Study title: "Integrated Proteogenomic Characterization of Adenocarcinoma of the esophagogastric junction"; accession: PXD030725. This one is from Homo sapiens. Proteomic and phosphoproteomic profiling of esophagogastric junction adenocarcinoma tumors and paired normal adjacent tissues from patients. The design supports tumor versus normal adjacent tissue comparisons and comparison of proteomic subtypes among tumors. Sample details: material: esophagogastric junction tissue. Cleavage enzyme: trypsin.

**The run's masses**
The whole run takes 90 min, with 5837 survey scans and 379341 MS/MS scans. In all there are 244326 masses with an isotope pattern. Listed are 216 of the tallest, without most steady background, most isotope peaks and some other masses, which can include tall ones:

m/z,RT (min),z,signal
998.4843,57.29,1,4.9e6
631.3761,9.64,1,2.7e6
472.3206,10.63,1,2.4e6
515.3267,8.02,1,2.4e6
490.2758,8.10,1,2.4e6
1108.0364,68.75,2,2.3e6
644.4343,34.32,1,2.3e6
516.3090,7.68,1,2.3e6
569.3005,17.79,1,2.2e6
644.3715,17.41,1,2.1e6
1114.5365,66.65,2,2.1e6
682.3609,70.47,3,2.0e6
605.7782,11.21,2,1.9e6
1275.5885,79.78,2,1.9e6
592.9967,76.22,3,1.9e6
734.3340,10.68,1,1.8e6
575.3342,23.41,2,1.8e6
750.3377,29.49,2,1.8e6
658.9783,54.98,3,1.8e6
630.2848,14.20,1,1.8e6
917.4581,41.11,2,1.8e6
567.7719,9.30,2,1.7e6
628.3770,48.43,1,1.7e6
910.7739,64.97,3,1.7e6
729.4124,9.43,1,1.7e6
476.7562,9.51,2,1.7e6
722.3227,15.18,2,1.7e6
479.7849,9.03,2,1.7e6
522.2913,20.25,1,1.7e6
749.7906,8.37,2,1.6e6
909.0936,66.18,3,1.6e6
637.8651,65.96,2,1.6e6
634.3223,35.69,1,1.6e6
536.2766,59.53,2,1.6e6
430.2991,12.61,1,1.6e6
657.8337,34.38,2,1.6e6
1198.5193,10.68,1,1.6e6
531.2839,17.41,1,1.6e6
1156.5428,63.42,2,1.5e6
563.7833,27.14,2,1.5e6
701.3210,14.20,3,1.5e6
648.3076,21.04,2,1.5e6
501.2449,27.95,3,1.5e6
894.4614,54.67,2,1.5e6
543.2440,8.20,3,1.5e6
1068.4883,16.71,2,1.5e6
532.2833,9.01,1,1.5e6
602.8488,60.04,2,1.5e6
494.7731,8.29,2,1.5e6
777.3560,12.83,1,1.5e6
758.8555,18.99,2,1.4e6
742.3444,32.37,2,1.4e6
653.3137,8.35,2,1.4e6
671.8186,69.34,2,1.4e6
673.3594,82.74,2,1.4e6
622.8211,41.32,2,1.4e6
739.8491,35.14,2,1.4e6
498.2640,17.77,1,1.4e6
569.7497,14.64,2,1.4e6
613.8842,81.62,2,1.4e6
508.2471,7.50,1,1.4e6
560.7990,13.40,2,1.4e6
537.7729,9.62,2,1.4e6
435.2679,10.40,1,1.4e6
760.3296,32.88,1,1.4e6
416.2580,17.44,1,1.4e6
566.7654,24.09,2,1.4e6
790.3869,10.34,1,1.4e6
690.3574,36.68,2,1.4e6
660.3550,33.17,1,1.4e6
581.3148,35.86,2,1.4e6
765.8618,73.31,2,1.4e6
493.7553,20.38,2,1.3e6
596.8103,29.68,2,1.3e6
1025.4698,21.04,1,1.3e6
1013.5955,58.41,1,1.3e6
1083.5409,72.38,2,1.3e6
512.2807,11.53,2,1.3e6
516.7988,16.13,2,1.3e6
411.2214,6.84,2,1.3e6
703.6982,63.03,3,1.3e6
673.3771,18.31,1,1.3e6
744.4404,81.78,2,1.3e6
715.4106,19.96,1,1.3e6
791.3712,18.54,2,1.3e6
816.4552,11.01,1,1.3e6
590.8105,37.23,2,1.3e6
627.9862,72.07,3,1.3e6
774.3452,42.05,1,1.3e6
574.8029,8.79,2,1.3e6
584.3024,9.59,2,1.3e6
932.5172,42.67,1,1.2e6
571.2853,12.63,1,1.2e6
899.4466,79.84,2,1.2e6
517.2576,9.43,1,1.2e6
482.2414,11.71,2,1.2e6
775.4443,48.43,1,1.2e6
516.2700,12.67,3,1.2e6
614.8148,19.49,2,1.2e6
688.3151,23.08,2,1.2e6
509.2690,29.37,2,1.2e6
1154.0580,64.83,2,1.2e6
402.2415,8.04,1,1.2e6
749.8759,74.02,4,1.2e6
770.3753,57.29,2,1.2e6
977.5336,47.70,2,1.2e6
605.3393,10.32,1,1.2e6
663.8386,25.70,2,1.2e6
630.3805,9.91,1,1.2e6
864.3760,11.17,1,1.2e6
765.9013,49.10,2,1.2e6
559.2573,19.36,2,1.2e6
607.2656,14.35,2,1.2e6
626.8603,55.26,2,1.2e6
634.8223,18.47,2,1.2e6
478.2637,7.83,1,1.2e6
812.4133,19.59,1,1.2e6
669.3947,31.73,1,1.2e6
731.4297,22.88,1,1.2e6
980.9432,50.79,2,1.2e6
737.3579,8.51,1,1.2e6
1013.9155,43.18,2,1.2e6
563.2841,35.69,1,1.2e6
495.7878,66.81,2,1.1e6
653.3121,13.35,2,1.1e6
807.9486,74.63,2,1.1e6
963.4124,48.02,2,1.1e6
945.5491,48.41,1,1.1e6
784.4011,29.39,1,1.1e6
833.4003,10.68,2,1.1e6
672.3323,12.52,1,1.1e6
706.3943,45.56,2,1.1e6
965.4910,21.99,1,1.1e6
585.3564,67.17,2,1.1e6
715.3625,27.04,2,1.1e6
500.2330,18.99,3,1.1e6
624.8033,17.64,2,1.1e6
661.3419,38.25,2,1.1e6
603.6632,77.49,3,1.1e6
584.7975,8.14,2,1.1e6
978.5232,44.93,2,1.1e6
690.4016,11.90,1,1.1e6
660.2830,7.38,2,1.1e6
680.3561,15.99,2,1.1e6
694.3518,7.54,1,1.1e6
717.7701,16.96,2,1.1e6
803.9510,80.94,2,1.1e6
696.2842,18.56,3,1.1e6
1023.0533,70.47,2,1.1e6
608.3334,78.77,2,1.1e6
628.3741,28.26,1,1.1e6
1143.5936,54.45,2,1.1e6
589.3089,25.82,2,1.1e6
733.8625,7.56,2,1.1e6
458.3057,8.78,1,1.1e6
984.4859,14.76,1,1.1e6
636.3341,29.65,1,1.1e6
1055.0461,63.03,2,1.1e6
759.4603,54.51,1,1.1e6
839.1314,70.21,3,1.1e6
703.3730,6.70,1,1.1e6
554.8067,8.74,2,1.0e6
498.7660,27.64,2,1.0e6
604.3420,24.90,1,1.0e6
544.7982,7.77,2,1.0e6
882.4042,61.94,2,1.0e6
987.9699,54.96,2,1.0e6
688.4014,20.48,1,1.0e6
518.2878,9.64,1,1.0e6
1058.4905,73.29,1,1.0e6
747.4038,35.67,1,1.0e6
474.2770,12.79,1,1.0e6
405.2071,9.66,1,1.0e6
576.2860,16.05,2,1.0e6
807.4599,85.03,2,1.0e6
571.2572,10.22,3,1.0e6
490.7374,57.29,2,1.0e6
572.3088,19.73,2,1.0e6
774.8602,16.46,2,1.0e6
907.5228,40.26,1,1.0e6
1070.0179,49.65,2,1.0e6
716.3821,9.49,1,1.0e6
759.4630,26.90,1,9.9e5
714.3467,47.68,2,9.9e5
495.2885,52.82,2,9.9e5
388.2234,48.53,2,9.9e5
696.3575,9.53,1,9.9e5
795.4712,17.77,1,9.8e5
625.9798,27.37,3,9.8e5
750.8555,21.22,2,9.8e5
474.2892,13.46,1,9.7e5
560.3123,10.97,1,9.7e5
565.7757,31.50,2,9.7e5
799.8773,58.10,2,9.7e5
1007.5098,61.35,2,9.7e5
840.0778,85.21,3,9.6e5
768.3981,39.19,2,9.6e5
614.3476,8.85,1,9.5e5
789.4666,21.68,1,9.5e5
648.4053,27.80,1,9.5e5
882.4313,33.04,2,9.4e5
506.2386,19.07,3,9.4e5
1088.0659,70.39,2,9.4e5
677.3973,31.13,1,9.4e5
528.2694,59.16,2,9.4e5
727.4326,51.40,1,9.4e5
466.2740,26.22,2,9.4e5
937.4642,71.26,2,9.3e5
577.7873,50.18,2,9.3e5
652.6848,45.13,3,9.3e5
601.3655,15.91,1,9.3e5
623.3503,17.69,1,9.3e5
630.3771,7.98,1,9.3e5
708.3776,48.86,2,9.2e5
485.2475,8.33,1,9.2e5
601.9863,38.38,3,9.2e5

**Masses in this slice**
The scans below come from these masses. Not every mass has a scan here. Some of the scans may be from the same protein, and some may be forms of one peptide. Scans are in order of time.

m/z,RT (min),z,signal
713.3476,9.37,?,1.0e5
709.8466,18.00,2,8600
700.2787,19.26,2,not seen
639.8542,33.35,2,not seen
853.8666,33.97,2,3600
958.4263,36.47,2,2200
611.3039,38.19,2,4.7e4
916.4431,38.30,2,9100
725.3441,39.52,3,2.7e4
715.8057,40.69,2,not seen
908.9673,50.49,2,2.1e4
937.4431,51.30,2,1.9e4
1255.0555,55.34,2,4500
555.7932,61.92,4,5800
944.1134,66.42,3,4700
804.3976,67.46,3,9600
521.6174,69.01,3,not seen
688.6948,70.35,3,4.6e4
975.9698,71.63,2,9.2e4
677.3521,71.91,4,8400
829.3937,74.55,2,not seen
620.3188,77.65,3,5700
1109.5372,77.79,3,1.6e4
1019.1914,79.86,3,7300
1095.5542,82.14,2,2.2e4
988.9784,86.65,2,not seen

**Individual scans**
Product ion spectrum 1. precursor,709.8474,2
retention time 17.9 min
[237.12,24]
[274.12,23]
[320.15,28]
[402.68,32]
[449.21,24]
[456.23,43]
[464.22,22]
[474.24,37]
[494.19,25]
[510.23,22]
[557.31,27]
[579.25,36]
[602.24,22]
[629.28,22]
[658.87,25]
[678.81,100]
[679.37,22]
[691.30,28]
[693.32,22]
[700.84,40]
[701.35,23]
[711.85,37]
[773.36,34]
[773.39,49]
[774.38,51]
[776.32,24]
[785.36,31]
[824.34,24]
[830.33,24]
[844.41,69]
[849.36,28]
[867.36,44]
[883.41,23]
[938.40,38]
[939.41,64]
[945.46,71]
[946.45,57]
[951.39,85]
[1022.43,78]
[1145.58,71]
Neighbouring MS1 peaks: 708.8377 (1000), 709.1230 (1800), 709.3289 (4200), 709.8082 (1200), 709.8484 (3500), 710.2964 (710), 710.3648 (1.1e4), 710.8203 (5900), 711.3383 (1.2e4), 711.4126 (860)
Candidate: IC(+57.02)SLTASEGPQQK (0.90)
Labelled peaks: 557.31 [y5], 773.39 [y7], 844.41 [y8], 945.46 [y9], 1145.58 [y11], 274.12 [b2], 474.24 [b4], 456.23 [b4-H2O], 700.84 [p-H2O++]

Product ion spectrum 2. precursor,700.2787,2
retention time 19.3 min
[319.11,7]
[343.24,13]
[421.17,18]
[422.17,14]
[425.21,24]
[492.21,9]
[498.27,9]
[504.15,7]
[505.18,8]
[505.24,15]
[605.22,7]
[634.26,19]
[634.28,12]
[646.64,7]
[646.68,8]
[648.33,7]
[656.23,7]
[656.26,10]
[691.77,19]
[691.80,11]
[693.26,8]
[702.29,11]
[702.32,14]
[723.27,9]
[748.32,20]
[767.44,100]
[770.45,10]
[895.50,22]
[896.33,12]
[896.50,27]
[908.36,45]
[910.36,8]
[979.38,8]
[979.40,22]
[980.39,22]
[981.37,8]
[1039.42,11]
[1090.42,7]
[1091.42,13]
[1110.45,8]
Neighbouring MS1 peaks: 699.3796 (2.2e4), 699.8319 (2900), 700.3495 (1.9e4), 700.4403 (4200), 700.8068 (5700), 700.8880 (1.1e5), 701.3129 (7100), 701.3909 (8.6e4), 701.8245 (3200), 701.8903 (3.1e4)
Candidate: YEQAC(+57.02)NEFTTH (0.99)
Labelled peaks: 505.24 [y4], 634.28 [y5], 748.32 [y6], 908.36 [y7], 979.40 [y8], 421.17 [b3], 492.21 [b4], 1090.42 [y9-NH3], 691.77 [p-NH3++]

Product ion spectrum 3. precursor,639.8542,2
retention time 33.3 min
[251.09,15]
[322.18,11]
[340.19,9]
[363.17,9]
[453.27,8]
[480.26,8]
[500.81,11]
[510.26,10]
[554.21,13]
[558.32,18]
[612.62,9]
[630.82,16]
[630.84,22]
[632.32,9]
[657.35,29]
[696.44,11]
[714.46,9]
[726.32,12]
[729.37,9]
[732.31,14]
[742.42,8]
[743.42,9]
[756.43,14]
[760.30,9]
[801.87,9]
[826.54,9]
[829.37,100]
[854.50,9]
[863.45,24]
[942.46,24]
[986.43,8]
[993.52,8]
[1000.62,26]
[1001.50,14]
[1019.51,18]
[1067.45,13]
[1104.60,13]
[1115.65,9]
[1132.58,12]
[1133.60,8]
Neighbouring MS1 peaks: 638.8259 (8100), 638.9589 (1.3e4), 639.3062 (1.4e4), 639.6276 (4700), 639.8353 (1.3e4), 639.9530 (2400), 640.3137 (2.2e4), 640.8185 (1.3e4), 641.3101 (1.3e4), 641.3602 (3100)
Candidate: YDSSLRPLSIK (0.99)
Labelled peaks: 826.54 [y7], 1000.62 [y9], 500.81 [y9++], 1115.65 [y10], 558.32 [y10++], 1019.51 [b9], 510.26 [b9++], 1132.58 [b10], 696.44 [y6-NH3], 1001.50 [b9-H2O], 1104.60 [a10], 630.84 [p-H2O++]

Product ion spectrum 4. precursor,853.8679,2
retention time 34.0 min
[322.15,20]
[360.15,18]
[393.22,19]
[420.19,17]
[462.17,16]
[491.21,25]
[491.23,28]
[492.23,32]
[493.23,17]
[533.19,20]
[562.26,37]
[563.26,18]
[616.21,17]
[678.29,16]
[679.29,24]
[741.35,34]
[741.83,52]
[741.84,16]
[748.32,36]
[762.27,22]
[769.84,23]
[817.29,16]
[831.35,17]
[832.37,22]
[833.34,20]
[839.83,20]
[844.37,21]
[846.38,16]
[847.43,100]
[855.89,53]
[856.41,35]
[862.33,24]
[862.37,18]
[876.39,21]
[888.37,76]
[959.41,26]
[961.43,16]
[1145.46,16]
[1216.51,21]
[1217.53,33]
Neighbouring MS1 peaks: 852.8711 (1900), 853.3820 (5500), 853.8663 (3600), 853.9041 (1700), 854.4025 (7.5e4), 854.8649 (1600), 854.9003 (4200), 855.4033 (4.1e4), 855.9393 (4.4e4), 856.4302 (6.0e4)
Candidate: (-17.03)-QGGPPAADAAGPDDMEPK (0.90)
Labelled peaks: 831.35 [y7], 888.37 [y8], 959.41 [y9], 1145.46 [y11], 1216.51 [y12], 769.84 [y16++], 420.19 [b5], 491.23 [b6], 562.26 [b7], 748.32 [b9], 876.39 [b11]

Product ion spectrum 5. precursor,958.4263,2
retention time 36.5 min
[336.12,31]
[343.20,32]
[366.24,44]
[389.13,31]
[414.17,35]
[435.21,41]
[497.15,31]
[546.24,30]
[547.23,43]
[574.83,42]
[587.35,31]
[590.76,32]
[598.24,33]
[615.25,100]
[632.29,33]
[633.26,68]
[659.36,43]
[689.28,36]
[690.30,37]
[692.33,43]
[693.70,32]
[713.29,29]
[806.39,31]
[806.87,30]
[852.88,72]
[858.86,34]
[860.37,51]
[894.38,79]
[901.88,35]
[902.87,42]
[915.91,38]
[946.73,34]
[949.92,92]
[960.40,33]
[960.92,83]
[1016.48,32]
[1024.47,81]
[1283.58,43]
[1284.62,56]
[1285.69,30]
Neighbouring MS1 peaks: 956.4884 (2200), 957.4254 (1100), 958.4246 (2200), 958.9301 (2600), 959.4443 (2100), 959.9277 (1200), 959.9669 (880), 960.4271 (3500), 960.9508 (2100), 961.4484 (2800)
Candidate: LSC(+57.02)GQSPYTETTTWER (0.90)
Labelled peaks: 692.33 [y5], 1283.58 [y10], 901.88 [y15++], 546.24 [b5], 633.26 [b6], 615.25 [b6-H2O], 713.29 [b7-NH3], 949.92 [p-NH3++]

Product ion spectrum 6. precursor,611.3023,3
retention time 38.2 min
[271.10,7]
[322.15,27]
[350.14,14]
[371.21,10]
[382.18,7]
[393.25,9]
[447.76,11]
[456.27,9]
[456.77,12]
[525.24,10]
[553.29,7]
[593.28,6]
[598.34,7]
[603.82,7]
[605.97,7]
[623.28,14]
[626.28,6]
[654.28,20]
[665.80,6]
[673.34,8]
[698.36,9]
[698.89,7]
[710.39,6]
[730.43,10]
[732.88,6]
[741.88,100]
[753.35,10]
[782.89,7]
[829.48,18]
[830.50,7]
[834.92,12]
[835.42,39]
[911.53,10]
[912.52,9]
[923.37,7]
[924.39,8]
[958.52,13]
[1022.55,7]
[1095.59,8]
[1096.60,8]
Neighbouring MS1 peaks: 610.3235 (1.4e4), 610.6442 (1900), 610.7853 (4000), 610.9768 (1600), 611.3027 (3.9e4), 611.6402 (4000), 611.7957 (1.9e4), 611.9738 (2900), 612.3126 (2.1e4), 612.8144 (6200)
Candidate: YWSSNVHEVQGAVLSR (0.90)
Labelled peaks: 829.48 [y8], 958.52 [y9], 1095.59 [y10], 698.36 [y13++], 741.88 [y14++], 834.92 [y15++], 732.88 [y14-H2O++], 322.15 [a2], 1096.60 [y10 isotope]

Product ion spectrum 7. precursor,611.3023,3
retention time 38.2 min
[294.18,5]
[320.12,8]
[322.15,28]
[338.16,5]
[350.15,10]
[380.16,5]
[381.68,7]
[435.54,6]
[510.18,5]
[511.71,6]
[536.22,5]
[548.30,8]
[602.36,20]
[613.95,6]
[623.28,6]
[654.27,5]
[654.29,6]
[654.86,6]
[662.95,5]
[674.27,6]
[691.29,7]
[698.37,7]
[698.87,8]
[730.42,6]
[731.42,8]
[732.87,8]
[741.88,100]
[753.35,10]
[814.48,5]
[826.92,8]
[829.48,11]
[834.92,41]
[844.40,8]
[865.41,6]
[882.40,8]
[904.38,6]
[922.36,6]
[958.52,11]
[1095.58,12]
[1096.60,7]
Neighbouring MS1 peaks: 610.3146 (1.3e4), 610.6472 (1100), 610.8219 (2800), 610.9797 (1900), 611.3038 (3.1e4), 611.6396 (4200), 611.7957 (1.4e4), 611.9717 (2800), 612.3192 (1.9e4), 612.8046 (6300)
Same precursor as scan 6 and at about the same time. Recurring here: that scan's y8, y9, y10, y13++, y14++ and y15++.
Candidate: YWSSNVHEVQGAVLSR (0.99)
Labelled peaks: 602.36 [y6], 730.42 [y7], 829.48 [y8], 958.52 [y9], 1095.58 [y10], 548.30 [y10++], 698.37 [y13++], 741.88 [y14++], 834.92 [y15++], 350.15 [b2], 732.87 [y14-H2O++], 322.15 [a2], 698.87 [y13++ isotope]

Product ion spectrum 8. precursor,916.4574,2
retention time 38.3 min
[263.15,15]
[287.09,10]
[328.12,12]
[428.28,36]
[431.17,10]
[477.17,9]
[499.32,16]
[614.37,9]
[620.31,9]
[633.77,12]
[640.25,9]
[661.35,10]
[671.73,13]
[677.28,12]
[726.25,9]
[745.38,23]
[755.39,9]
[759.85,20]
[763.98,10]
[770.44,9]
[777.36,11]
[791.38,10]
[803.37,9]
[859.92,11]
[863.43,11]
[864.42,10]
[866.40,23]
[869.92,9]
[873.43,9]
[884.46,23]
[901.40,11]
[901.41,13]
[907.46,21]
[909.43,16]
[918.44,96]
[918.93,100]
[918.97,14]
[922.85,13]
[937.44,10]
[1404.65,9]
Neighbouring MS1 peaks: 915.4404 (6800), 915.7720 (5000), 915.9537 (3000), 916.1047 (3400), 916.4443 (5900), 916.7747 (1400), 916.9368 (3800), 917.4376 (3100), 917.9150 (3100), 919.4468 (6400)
Candidate: YWSSNVHEVQGAVLSR (0.60) / RTRVEGGQLGGEEWTR picked at isotope +1 (0.05)
Labelled peaks under the best match: 777.36 [b14-NH3++], 907.46 [p-H2O++]

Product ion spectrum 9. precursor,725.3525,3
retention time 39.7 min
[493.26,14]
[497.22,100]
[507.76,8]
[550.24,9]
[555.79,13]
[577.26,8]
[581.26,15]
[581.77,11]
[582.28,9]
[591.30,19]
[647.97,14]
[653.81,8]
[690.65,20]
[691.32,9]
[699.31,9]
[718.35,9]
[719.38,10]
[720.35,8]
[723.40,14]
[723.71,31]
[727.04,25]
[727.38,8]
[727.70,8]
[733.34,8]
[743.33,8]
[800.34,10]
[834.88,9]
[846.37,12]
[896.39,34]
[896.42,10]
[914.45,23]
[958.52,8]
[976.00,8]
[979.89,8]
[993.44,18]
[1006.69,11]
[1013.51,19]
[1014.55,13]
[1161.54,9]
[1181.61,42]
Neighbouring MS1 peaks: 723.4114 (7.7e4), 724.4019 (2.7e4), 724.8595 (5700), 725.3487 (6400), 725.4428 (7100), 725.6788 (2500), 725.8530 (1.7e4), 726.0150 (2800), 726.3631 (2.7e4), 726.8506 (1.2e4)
Candidate: LYVHHTYVPAPPC(+57.02)TDFTR (0.90)
Labelled peaks: 896.39 [y7], 993.44 [y8], 497.22 [y8++], 1161.54 [y10], 581.26 [y10++], 914.45 [b7], 1013.51 [b8], 555.79 [b9++], 1181.61 [b10], 591.30 [b10++], 896.42 [b7-H2O]

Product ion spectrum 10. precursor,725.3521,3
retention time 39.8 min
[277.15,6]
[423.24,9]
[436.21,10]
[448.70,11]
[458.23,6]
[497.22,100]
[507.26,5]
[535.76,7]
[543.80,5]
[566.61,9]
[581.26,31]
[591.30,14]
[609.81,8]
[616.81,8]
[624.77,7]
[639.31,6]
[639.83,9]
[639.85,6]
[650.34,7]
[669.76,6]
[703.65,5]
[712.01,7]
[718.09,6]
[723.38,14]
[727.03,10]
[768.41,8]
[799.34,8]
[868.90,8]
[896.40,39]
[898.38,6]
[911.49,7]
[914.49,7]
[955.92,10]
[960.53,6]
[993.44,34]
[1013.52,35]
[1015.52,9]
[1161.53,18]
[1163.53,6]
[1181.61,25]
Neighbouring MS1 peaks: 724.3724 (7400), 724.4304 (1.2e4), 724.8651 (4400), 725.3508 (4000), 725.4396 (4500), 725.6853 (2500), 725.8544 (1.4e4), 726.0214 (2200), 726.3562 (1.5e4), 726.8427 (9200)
Same precursor as scan 9 and at about the same time. The peaks in common include that scan's b8, b10, b10++, y7, y8, y8++, y10 and y10++.
Candidate: LYVHHTYVPAPPC(+57.02)TDFTR (0.90)
Labelled peaks: 423.24 [y3], 639.31 [y5], 799.34 [y6], 896.40 [y7], 448.70 [y7++], 993.44 [y8], 497.22 [y8++], 1161.53 [y10], 581.26 [y10++], 277.15 [b2], 650.34 [b5], 1013.52 [b8], 507.26 [b8++], 1181.61 [b10], 591.30 [b10++], 639.83 [b11++]

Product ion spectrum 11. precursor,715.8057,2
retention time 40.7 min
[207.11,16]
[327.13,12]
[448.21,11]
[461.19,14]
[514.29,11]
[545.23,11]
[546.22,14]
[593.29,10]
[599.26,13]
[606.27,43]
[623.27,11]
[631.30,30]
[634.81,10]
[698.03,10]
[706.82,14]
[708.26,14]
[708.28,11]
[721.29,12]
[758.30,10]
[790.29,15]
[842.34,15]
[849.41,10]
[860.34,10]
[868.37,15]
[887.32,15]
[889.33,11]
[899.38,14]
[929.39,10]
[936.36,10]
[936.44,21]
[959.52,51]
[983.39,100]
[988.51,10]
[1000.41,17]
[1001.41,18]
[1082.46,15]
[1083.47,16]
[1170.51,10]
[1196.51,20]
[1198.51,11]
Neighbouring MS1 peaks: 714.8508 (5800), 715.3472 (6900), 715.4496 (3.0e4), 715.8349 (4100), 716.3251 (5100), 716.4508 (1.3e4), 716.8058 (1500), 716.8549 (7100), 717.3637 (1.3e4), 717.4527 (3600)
Candidate: SFNVDFDDTENK (0.99)
Labelled peaks: 606.27 [y5], 721.29 [y6], 868.37 [y7], 983.39 [y8], 1082.46 [y9], 1196.51 [y10], 448.21 [b4], 545.23 [b5-H2O], 546.22 [b5-NH3], 207.11 [a2], 1083.47 [y9 isotope]

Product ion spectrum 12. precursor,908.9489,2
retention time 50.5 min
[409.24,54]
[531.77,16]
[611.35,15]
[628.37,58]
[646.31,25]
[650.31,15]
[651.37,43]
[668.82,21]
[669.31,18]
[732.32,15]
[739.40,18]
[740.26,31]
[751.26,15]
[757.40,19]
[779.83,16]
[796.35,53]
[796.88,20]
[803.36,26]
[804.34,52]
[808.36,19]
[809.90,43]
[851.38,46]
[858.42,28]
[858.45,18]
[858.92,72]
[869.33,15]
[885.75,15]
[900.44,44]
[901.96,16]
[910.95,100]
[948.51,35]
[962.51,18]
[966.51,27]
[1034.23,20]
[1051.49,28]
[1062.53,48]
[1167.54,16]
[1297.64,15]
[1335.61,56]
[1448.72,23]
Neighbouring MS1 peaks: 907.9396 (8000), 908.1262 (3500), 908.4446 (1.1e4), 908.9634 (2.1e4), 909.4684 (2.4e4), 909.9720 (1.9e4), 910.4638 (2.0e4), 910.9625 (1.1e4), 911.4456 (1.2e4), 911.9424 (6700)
Candidate: TPPLLEN(+0.98)SLPQC(+57.02)YQR (0.80)
Labelled peaks: 851.38 [y6], 1051.49 [y8], 809.90 [y13++], 858.42 [y14++], 409.24 [b4], 651.37 [b6], 966.51 [b9], 948.51 [b9-H2O], 900.44 [p-NH3++]

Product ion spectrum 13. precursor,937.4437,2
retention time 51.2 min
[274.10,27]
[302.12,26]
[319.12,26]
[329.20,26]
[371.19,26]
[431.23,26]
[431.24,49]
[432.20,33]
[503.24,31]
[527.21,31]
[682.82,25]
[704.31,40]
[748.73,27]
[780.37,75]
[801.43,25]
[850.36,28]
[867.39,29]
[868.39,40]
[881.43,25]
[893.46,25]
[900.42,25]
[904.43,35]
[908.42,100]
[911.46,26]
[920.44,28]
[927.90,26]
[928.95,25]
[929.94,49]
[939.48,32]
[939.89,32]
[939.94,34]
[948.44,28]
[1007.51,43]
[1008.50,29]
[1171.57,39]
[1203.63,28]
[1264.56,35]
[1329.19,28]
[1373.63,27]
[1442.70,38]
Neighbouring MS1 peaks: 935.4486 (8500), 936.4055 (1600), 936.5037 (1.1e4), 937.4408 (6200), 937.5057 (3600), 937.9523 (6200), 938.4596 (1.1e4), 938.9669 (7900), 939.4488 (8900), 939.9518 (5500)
Candidate: no peptide assigned

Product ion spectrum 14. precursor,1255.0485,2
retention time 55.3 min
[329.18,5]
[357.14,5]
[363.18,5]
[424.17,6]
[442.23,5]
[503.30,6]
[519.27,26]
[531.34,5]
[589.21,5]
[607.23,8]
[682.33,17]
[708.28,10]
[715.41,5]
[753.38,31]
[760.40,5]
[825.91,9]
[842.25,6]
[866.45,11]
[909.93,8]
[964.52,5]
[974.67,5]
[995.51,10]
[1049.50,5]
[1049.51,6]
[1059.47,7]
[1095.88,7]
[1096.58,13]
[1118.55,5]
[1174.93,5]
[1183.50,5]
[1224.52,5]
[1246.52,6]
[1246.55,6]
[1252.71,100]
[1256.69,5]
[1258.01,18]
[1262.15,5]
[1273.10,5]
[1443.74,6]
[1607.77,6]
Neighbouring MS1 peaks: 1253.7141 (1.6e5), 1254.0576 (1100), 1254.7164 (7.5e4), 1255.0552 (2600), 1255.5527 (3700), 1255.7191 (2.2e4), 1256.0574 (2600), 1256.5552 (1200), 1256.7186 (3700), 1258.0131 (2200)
Candidate: DEFTNTC(+47.98)PSDKEVEIAYSDVAK (0.40)
Labelled peaks: 519.27 [y5], 682.33 [y6], 753.38 [y7], 866.45 [y8], 995.51 [y9], 825.91 [y15++], 1059.47 [y19++], 607.23 [b5], 708.28 [b6], 589.21 [b5-H2O], 842.25 [b7-NH3], 1246.55 [p-NH3++]

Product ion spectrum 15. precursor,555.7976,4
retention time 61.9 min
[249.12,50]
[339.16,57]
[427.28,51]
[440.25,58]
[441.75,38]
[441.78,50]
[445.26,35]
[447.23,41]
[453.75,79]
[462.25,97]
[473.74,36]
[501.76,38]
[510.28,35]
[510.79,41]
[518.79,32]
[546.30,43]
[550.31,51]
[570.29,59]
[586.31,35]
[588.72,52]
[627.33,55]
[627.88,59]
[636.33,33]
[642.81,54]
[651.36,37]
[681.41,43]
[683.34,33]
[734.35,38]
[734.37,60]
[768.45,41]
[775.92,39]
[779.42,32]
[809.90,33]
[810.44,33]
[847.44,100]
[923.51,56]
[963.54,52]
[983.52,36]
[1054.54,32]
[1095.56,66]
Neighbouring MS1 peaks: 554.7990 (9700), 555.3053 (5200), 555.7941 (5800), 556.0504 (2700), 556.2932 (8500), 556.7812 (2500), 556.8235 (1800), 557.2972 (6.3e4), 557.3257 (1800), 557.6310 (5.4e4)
Candidate: not identified

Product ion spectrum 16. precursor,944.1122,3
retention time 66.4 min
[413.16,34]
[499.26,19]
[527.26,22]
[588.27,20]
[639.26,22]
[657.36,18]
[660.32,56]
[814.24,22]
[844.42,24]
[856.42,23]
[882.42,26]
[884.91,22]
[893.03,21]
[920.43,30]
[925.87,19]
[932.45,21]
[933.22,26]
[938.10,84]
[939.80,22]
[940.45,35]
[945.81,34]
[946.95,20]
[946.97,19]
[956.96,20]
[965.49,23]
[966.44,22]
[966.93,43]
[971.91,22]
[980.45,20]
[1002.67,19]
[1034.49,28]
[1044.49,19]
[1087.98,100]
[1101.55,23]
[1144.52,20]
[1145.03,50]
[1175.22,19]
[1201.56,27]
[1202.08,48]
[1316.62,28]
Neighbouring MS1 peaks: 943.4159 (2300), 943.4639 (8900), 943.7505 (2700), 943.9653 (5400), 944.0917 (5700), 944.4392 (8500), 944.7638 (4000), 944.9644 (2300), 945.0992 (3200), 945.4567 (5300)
Candidate: QATEILNEYFYSHLSNPYPSEEAK (0.90)
Labelled peaks: 660.32 [y6], 920.43 [y8], 1034.49 [y9], 884.91 [y15++], 966.44 [y16++], 1087.98 [y18++], 1144.52 [y19++], 882.42 [b8-NH3], 1044.49 [b9-H2O], 946.95 [b16-H2O++], 938.10 [p-H2O+++], 966.93 [y16++ isotope]

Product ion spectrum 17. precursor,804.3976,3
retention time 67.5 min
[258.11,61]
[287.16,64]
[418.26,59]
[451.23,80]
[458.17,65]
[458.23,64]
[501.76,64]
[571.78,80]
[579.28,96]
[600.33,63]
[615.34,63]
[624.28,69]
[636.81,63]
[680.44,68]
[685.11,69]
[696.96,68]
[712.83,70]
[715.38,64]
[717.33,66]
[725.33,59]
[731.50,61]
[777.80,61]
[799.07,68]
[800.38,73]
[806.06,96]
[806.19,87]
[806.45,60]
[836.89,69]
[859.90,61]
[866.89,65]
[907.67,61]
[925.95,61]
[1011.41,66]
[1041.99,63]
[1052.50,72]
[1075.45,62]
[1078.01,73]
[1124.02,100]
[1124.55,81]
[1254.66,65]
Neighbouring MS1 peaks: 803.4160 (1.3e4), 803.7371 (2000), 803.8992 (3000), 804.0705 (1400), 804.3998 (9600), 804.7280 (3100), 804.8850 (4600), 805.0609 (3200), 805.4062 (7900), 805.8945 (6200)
Candidate: not identified

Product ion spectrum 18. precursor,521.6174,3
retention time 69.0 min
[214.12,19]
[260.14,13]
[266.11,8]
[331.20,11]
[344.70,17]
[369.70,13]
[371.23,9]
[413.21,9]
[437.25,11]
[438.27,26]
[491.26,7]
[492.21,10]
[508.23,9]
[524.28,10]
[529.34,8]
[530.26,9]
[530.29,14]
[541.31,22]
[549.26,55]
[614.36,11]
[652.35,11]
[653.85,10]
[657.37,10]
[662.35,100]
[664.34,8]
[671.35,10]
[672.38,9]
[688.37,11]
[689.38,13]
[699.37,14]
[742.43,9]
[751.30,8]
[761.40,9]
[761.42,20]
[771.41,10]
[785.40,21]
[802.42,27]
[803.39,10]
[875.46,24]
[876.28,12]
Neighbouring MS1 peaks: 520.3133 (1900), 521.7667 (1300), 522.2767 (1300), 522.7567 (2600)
Candidate: MKPALFNVLC(+57.02)EIK (0.99)
Labelled peaks: 549.26 [y4], 662.35 [y5], 761.42 [y6], 875.46 [y7], 652.35 [y11++], 260.14 [b2], 541.31 [b5], 688.37 [b6], 802.42 [b7], 371.23 [y3-H2O], 524.28 [b5-NH3], 671.35 [b6-NH3], 785.40 [b7-NH3]

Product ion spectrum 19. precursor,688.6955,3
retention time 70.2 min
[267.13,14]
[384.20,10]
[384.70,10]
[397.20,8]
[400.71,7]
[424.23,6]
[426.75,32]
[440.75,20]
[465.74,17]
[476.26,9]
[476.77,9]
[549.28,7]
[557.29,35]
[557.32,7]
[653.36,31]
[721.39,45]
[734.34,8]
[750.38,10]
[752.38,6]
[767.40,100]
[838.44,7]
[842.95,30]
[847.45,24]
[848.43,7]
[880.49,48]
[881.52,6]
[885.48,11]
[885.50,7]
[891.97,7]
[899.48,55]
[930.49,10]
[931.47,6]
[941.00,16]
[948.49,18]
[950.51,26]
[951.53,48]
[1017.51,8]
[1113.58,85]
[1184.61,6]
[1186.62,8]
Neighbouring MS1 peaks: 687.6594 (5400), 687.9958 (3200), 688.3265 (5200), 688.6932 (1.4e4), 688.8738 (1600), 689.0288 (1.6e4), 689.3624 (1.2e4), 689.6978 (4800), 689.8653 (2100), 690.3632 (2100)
Candidate: KPADLQNLAPGTHPPFITF (0.90)
Labelled peaks: 267.13 [y2], 721.39 [y6], 1113.58 [y10], 557.29 [y10++], 1184.61 [y11], 653.36 [b6], 767.40 [b7], 384.20 [b7++], 880.49 [b8], 440.75 [b8++], 951.53 [b9], 476.26 [b9++], 842.95 [b16++], 899.48 [b17++], 750.38 [b7-NH3], 941.00 [b18-H2O++], 476.77 [b9++ isotope]

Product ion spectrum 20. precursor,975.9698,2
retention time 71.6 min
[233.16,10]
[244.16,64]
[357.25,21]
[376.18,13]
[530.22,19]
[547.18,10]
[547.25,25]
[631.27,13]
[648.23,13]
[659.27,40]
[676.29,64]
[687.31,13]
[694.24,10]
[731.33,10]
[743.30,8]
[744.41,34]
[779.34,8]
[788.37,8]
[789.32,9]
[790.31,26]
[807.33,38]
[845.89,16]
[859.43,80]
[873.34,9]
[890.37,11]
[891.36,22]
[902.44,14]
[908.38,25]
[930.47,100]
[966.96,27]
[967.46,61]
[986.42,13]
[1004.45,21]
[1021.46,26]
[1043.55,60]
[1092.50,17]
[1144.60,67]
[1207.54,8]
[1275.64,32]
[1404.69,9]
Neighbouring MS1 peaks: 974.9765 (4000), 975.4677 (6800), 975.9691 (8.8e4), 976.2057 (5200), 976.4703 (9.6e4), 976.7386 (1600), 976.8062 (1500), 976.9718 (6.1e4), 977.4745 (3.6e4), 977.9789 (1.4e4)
Candidate: FLDGNEMTLADC(+57.02)NLLPK (0.99)
Labelled peaks: 244.16 [y2], 357.25 [y3], 744.41 [y6], 859.43 [y7], 930.47 [y8], 1043.55 [y9], 1144.60 [y10], 1275.64 [y11], 1404.69 [y12], 788.37 [y14++], 845.89 [y15++], 902.44 [y16++], 376.18 [b3], 547.25 [b5], 676.29 [b6], 807.33 [b7], 908.38 [b8], 1021.46 [b9], 1092.50 [b10], 1207.54 [b11], 530.22 [b5-NH3], 659.27 [b6-NH3], 789.32 [b7-H2O], 790.31 [b7-NH3], 890.37 [b8-H2O], 891.36 [b8-NH3], 233.16 [a2], 779.34 [a7], 966.96 [p-H2O++], 967.46 [p-NH3++]

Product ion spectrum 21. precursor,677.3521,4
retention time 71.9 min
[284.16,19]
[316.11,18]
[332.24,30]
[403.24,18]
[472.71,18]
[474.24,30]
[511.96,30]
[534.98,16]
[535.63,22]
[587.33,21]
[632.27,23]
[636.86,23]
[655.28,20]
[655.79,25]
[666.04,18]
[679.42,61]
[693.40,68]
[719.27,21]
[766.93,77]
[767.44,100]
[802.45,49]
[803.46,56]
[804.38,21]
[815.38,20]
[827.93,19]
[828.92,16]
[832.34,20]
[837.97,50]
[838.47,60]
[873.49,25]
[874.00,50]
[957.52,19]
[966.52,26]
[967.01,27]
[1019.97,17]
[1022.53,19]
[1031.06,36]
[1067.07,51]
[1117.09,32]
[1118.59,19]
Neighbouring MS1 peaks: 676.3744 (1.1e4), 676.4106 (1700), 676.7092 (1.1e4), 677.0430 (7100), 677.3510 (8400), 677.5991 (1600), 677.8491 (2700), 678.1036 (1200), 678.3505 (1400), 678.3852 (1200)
Candidate: SLLC(+57.02)TAEGEAAAFLVSNHRPPQPLK (0.90)
Labelled peaks: 679.42 [y6], 587.33 [y10++], 636.86 [y11++], 693.40 [y12++], 766.93 [y13++], 802.45 [y14++], 837.97 [y15++], 873.49 [y16++], 966.52 [y18++], 1031.06 [y19++], 1117.09 [y21++], 474.24 [b4], 957.52 [y18-H2O++], 1022.53 [y19-NH3++], 316.11 [int EGE], 767.44 [y13++ isotope], 838.47 [y15++ isotope], 874.00 [y16++ isotope]

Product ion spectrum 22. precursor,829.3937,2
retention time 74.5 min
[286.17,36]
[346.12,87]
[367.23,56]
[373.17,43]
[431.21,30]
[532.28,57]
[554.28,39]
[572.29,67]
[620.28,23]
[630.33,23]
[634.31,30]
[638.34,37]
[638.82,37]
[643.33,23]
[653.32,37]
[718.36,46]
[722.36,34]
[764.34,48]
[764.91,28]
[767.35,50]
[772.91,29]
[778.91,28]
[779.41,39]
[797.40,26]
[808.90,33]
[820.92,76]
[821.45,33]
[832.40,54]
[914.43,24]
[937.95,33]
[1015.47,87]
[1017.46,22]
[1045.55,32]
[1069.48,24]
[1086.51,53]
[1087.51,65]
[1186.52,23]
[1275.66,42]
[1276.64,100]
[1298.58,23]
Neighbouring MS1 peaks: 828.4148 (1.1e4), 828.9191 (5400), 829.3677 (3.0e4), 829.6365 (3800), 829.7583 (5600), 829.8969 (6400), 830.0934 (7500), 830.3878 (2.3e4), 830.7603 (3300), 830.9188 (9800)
Candidate: TEDLLATFSEFQEK (0.90)
Labelled peaks: 767.35 [y6], 914.43 [y7], 1015.47 [y8], 1086.51 [y9], 346.12 [b3], 572.29 [b5], 643.33 [b6], 1069.48 [y9-NH3], 554.28 [b5-H2O], 286.17 [int LAT], 1087.51 [y9 isotope]

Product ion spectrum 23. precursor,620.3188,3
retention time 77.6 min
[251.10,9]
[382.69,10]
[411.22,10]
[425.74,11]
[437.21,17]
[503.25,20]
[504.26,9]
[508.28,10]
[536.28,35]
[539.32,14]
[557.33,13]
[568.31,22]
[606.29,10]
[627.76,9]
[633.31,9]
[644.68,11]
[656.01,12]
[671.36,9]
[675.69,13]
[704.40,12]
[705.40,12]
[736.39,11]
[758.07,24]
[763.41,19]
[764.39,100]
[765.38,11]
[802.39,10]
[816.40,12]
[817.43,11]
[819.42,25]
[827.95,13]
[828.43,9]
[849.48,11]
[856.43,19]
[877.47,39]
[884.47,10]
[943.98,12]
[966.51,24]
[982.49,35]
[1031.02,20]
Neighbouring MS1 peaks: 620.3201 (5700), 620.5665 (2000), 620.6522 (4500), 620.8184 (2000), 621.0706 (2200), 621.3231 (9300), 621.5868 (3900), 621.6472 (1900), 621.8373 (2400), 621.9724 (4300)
Candidate: DLAHVVEIYDFEPALK (0.90)
Labelled peaks: 557.33 [y5], 704.40 [y6], 819.42 [y7], 982.49 [y8], 437.21 [b4], 536.28 [b5], 764.39 [b7], 382.69 [b7++], 877.47 [b8], 539.32 [y5-H2O], 802.39 [y7-NH3], 849.48 [a8]

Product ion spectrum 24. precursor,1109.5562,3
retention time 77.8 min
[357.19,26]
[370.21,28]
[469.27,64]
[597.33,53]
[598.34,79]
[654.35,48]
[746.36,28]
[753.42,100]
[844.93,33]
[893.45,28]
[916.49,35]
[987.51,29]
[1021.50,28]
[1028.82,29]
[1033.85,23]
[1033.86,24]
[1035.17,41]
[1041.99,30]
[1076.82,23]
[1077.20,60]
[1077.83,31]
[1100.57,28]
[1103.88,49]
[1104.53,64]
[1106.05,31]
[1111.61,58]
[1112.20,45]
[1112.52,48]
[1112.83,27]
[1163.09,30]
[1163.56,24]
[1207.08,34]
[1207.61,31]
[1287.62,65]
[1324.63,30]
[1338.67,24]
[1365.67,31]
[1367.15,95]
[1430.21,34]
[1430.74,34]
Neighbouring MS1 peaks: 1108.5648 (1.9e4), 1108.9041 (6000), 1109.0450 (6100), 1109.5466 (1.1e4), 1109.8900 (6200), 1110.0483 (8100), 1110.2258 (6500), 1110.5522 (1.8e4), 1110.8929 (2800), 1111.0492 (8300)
Candidate: VQQLQGVYSLQEQHFWTLC(+57.02)SDVYVGTLK (0.90)
Labelled peaks: 844.93 [y14++], 1041.99 [y17++], 1106.05 [y18++], 1287.62 [y21++], 1365.67 [y23++], 1033.85 [y26+++], 469.27 [b4], 597.33 [b5], 654.35 [b6], 753.42 [b7], 916.49 [b8], 893.45 [b15++], 1338.67 [y12-NH3], 1103.88 [p-NH3+++], 370.21 [int QQL]

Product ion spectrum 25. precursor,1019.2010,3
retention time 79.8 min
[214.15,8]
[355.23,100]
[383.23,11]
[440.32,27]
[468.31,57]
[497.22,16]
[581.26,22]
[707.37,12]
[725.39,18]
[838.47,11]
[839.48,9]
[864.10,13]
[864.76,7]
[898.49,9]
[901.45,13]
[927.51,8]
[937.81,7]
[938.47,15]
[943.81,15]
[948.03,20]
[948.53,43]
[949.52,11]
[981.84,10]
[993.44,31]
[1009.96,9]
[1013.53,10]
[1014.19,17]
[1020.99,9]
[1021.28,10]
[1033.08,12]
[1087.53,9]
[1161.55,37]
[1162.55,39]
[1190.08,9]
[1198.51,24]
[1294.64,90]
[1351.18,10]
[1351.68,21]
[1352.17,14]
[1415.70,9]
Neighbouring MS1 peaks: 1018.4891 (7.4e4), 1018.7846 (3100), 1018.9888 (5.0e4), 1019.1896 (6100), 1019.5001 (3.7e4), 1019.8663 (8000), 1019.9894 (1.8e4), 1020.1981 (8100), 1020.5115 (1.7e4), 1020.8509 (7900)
Relative to scan 9, this peptide measures about 881.55 Da heavier. Shared peaks include that scan's y8, y8++, y10 and y10++.
Candidate: LLQLPLGFLYVHHTYVPAPPC(+57.02)TDFTR (0.60)
Labelled peaks: 993.44 [y8], 497.22 [y8++], 1161.55 [y10], 581.26 [y10++], 1087.53 [y18++], 1294.64 [y22++], 1351.18 [y23++], 355.23 [b3], 468.31 [b4], 898.49 [b15++], 948.03 [b16++], 440.32 [a4], 1013.53 [p-NH3+++], 948.53 [b16++ isotope], 1162.55 [y10 isotope], 1351.68 [y23++ isotope]

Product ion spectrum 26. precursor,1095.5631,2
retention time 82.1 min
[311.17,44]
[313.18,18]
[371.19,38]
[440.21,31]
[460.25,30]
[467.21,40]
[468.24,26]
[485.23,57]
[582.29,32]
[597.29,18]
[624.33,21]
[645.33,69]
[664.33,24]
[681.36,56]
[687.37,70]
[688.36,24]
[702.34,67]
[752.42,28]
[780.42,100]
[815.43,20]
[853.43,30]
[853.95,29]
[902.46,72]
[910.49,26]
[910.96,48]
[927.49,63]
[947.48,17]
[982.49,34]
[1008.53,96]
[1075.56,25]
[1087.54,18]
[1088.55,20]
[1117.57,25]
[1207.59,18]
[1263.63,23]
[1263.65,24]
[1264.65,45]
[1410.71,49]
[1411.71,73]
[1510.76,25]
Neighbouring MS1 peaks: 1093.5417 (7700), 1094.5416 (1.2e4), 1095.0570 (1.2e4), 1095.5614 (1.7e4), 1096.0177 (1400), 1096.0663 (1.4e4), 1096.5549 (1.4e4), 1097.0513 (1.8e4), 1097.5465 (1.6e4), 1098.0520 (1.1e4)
Candidate: SSPVNPVVFFDVSIGGQEVGR (0.99)
Labelled peaks: 460.25 [y4], 645.33 [y6], 702.34 [y7], 815.43 [y8], 902.46 [y9], 1263.63 [y12], 1410.71 [y13], 853.43 [y16++], 910.49 [y17++], 1008.53 [y19++], 371.19 [b4], 485.23 [b5], 582.29 [b6], 681.36 [b7], 780.42 [b8], 927.49 [b9], 664.33 [b7-NH3], 311.17 [int PVN], 1411.71 [y13 isotope]

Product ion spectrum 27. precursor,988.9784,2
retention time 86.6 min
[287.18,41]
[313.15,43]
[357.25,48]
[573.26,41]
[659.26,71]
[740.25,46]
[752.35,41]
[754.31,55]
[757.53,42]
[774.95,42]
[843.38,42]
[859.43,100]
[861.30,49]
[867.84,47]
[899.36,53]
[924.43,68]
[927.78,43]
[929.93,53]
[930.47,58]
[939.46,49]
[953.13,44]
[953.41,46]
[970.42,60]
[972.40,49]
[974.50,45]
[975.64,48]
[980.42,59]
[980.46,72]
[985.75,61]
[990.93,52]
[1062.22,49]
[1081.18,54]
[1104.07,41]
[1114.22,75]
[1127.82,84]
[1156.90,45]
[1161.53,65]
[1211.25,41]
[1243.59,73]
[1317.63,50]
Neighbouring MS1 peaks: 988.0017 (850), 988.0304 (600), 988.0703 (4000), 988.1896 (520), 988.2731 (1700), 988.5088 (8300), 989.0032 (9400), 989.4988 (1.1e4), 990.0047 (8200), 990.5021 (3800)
Candidate: (+26.02)-FLDGNEMTLADC(+57.02)NLLPK (0.35)
Labelled peaks: 357.25 [y3], 859.43 [y7], 930.47 [y8], 287.18 [b2], 573.26 [b5], 980.46 [p-NH3++]

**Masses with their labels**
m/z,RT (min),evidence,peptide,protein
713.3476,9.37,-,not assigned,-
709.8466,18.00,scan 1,IC(+57.02)SLTASEGPQQK,SSPN
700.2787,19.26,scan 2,YEQAC(+57.02)NEFTTH,PBX1 (or a close relative)
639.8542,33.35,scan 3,YDSSLRPLSIK,CA13
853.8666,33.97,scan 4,(-17.03)-QGGPPAADAAGPDDMEPK,SSPN
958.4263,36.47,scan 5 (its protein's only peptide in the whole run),LSC(+57.02)GQSPYTETTTWER,RASAL2 (rests on one peptide)
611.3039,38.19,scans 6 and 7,YWSSNVHEVQGAVLSR,OSBPL7
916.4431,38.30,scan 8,YWSSNVHEVQGAVLSR (uncertain),"OSBPL7, if the peptide is right"
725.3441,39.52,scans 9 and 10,LYVHHTYVPAPPC(+57.02)TDFTR,PGLYRP2
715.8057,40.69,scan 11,SFNVDFDDTENK,CA13
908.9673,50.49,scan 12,TPPLLEN(+0.98)SLPQC(+57.02)YQR (uncertain),"SLC30A7, if the peptide is right"
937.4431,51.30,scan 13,not assigned,-
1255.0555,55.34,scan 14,DEFTNTC(+47.98)PSDKEVEIAYSDVAK (only a guess),"CLIC4, if the peptide is right"
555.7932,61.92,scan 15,not assigned,-
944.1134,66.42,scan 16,QATEILNEYFYSHLSNPYPSEEAK,PBX1 (or a close relative)
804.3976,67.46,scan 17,not assigned,-
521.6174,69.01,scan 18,MKPALFNVLC(+57.02)EIK,PBX1
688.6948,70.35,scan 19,KPADLQNLAPGTHPPFITF,CLIC4
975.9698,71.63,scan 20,FLDGNEMTLADC(+57.02)NLLPK,CLIC4
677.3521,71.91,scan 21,SLLC(+57.02)TAEGEAAAFLVSNHRPPQPLK,CA13
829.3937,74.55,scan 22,TEDLLATFSEFQEK,R3HCC1
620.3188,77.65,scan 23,DLAHVVEIYDFEPALK,R3HCC1
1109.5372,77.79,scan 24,VQQLQGVYSLQEQHFWTLC(+57.02)SDVYVGTLK,SLC30A7
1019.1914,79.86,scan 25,LLQLPLGFLYVHHTYVPAPPC(+57.02)TDFTR (uncertain),"PGLYRP2, if the peptide is right"
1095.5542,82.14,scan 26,SSPVNPVVFFDVSIGGQEVGR,PPIH
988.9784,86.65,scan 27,(+26.02)-FLDGNEMTLADC(+57.02)NLLPK (only a guess),"CLIC4, if the peptide is right"

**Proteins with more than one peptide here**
- Scans 1 and 4: 2 peptides of Sarcospan (SSPN, Q14714). These scans cover residues 13-30 and 230-242 of its 243 residues.
- Scans 2, 16 and 18: 3 peptides of Pre-B-cell leukemia transcription factor 1 (PBX1, P40424). These scans cover residues 73-85, 168-178 and 243-266 of its 430 residues. 2 of the peptides could also come from a close relative.
- Scans 3, 11 and 21: 3 peptides of Carbonic anhydrase 13 (CA13, Q8N1Q1). These scans cover residues 41-51, 66-77 and 229-253 of its 262 residues.
- Scans 19 and 20: 2 peptides of Chloride intracellular channel protein 4 (CLIC4, Q9Y696). These scans cover residues 62-80 and 178-194 of its 253 residues. Scans 14 and 27 may belong here too.
- Scans 22 and 23: 2 peptides of R3H and coiled-coil domain-containing protein 1 (R3HCC1, Q9Y3T6). These scans cover residues 315-344 of its 440 residues.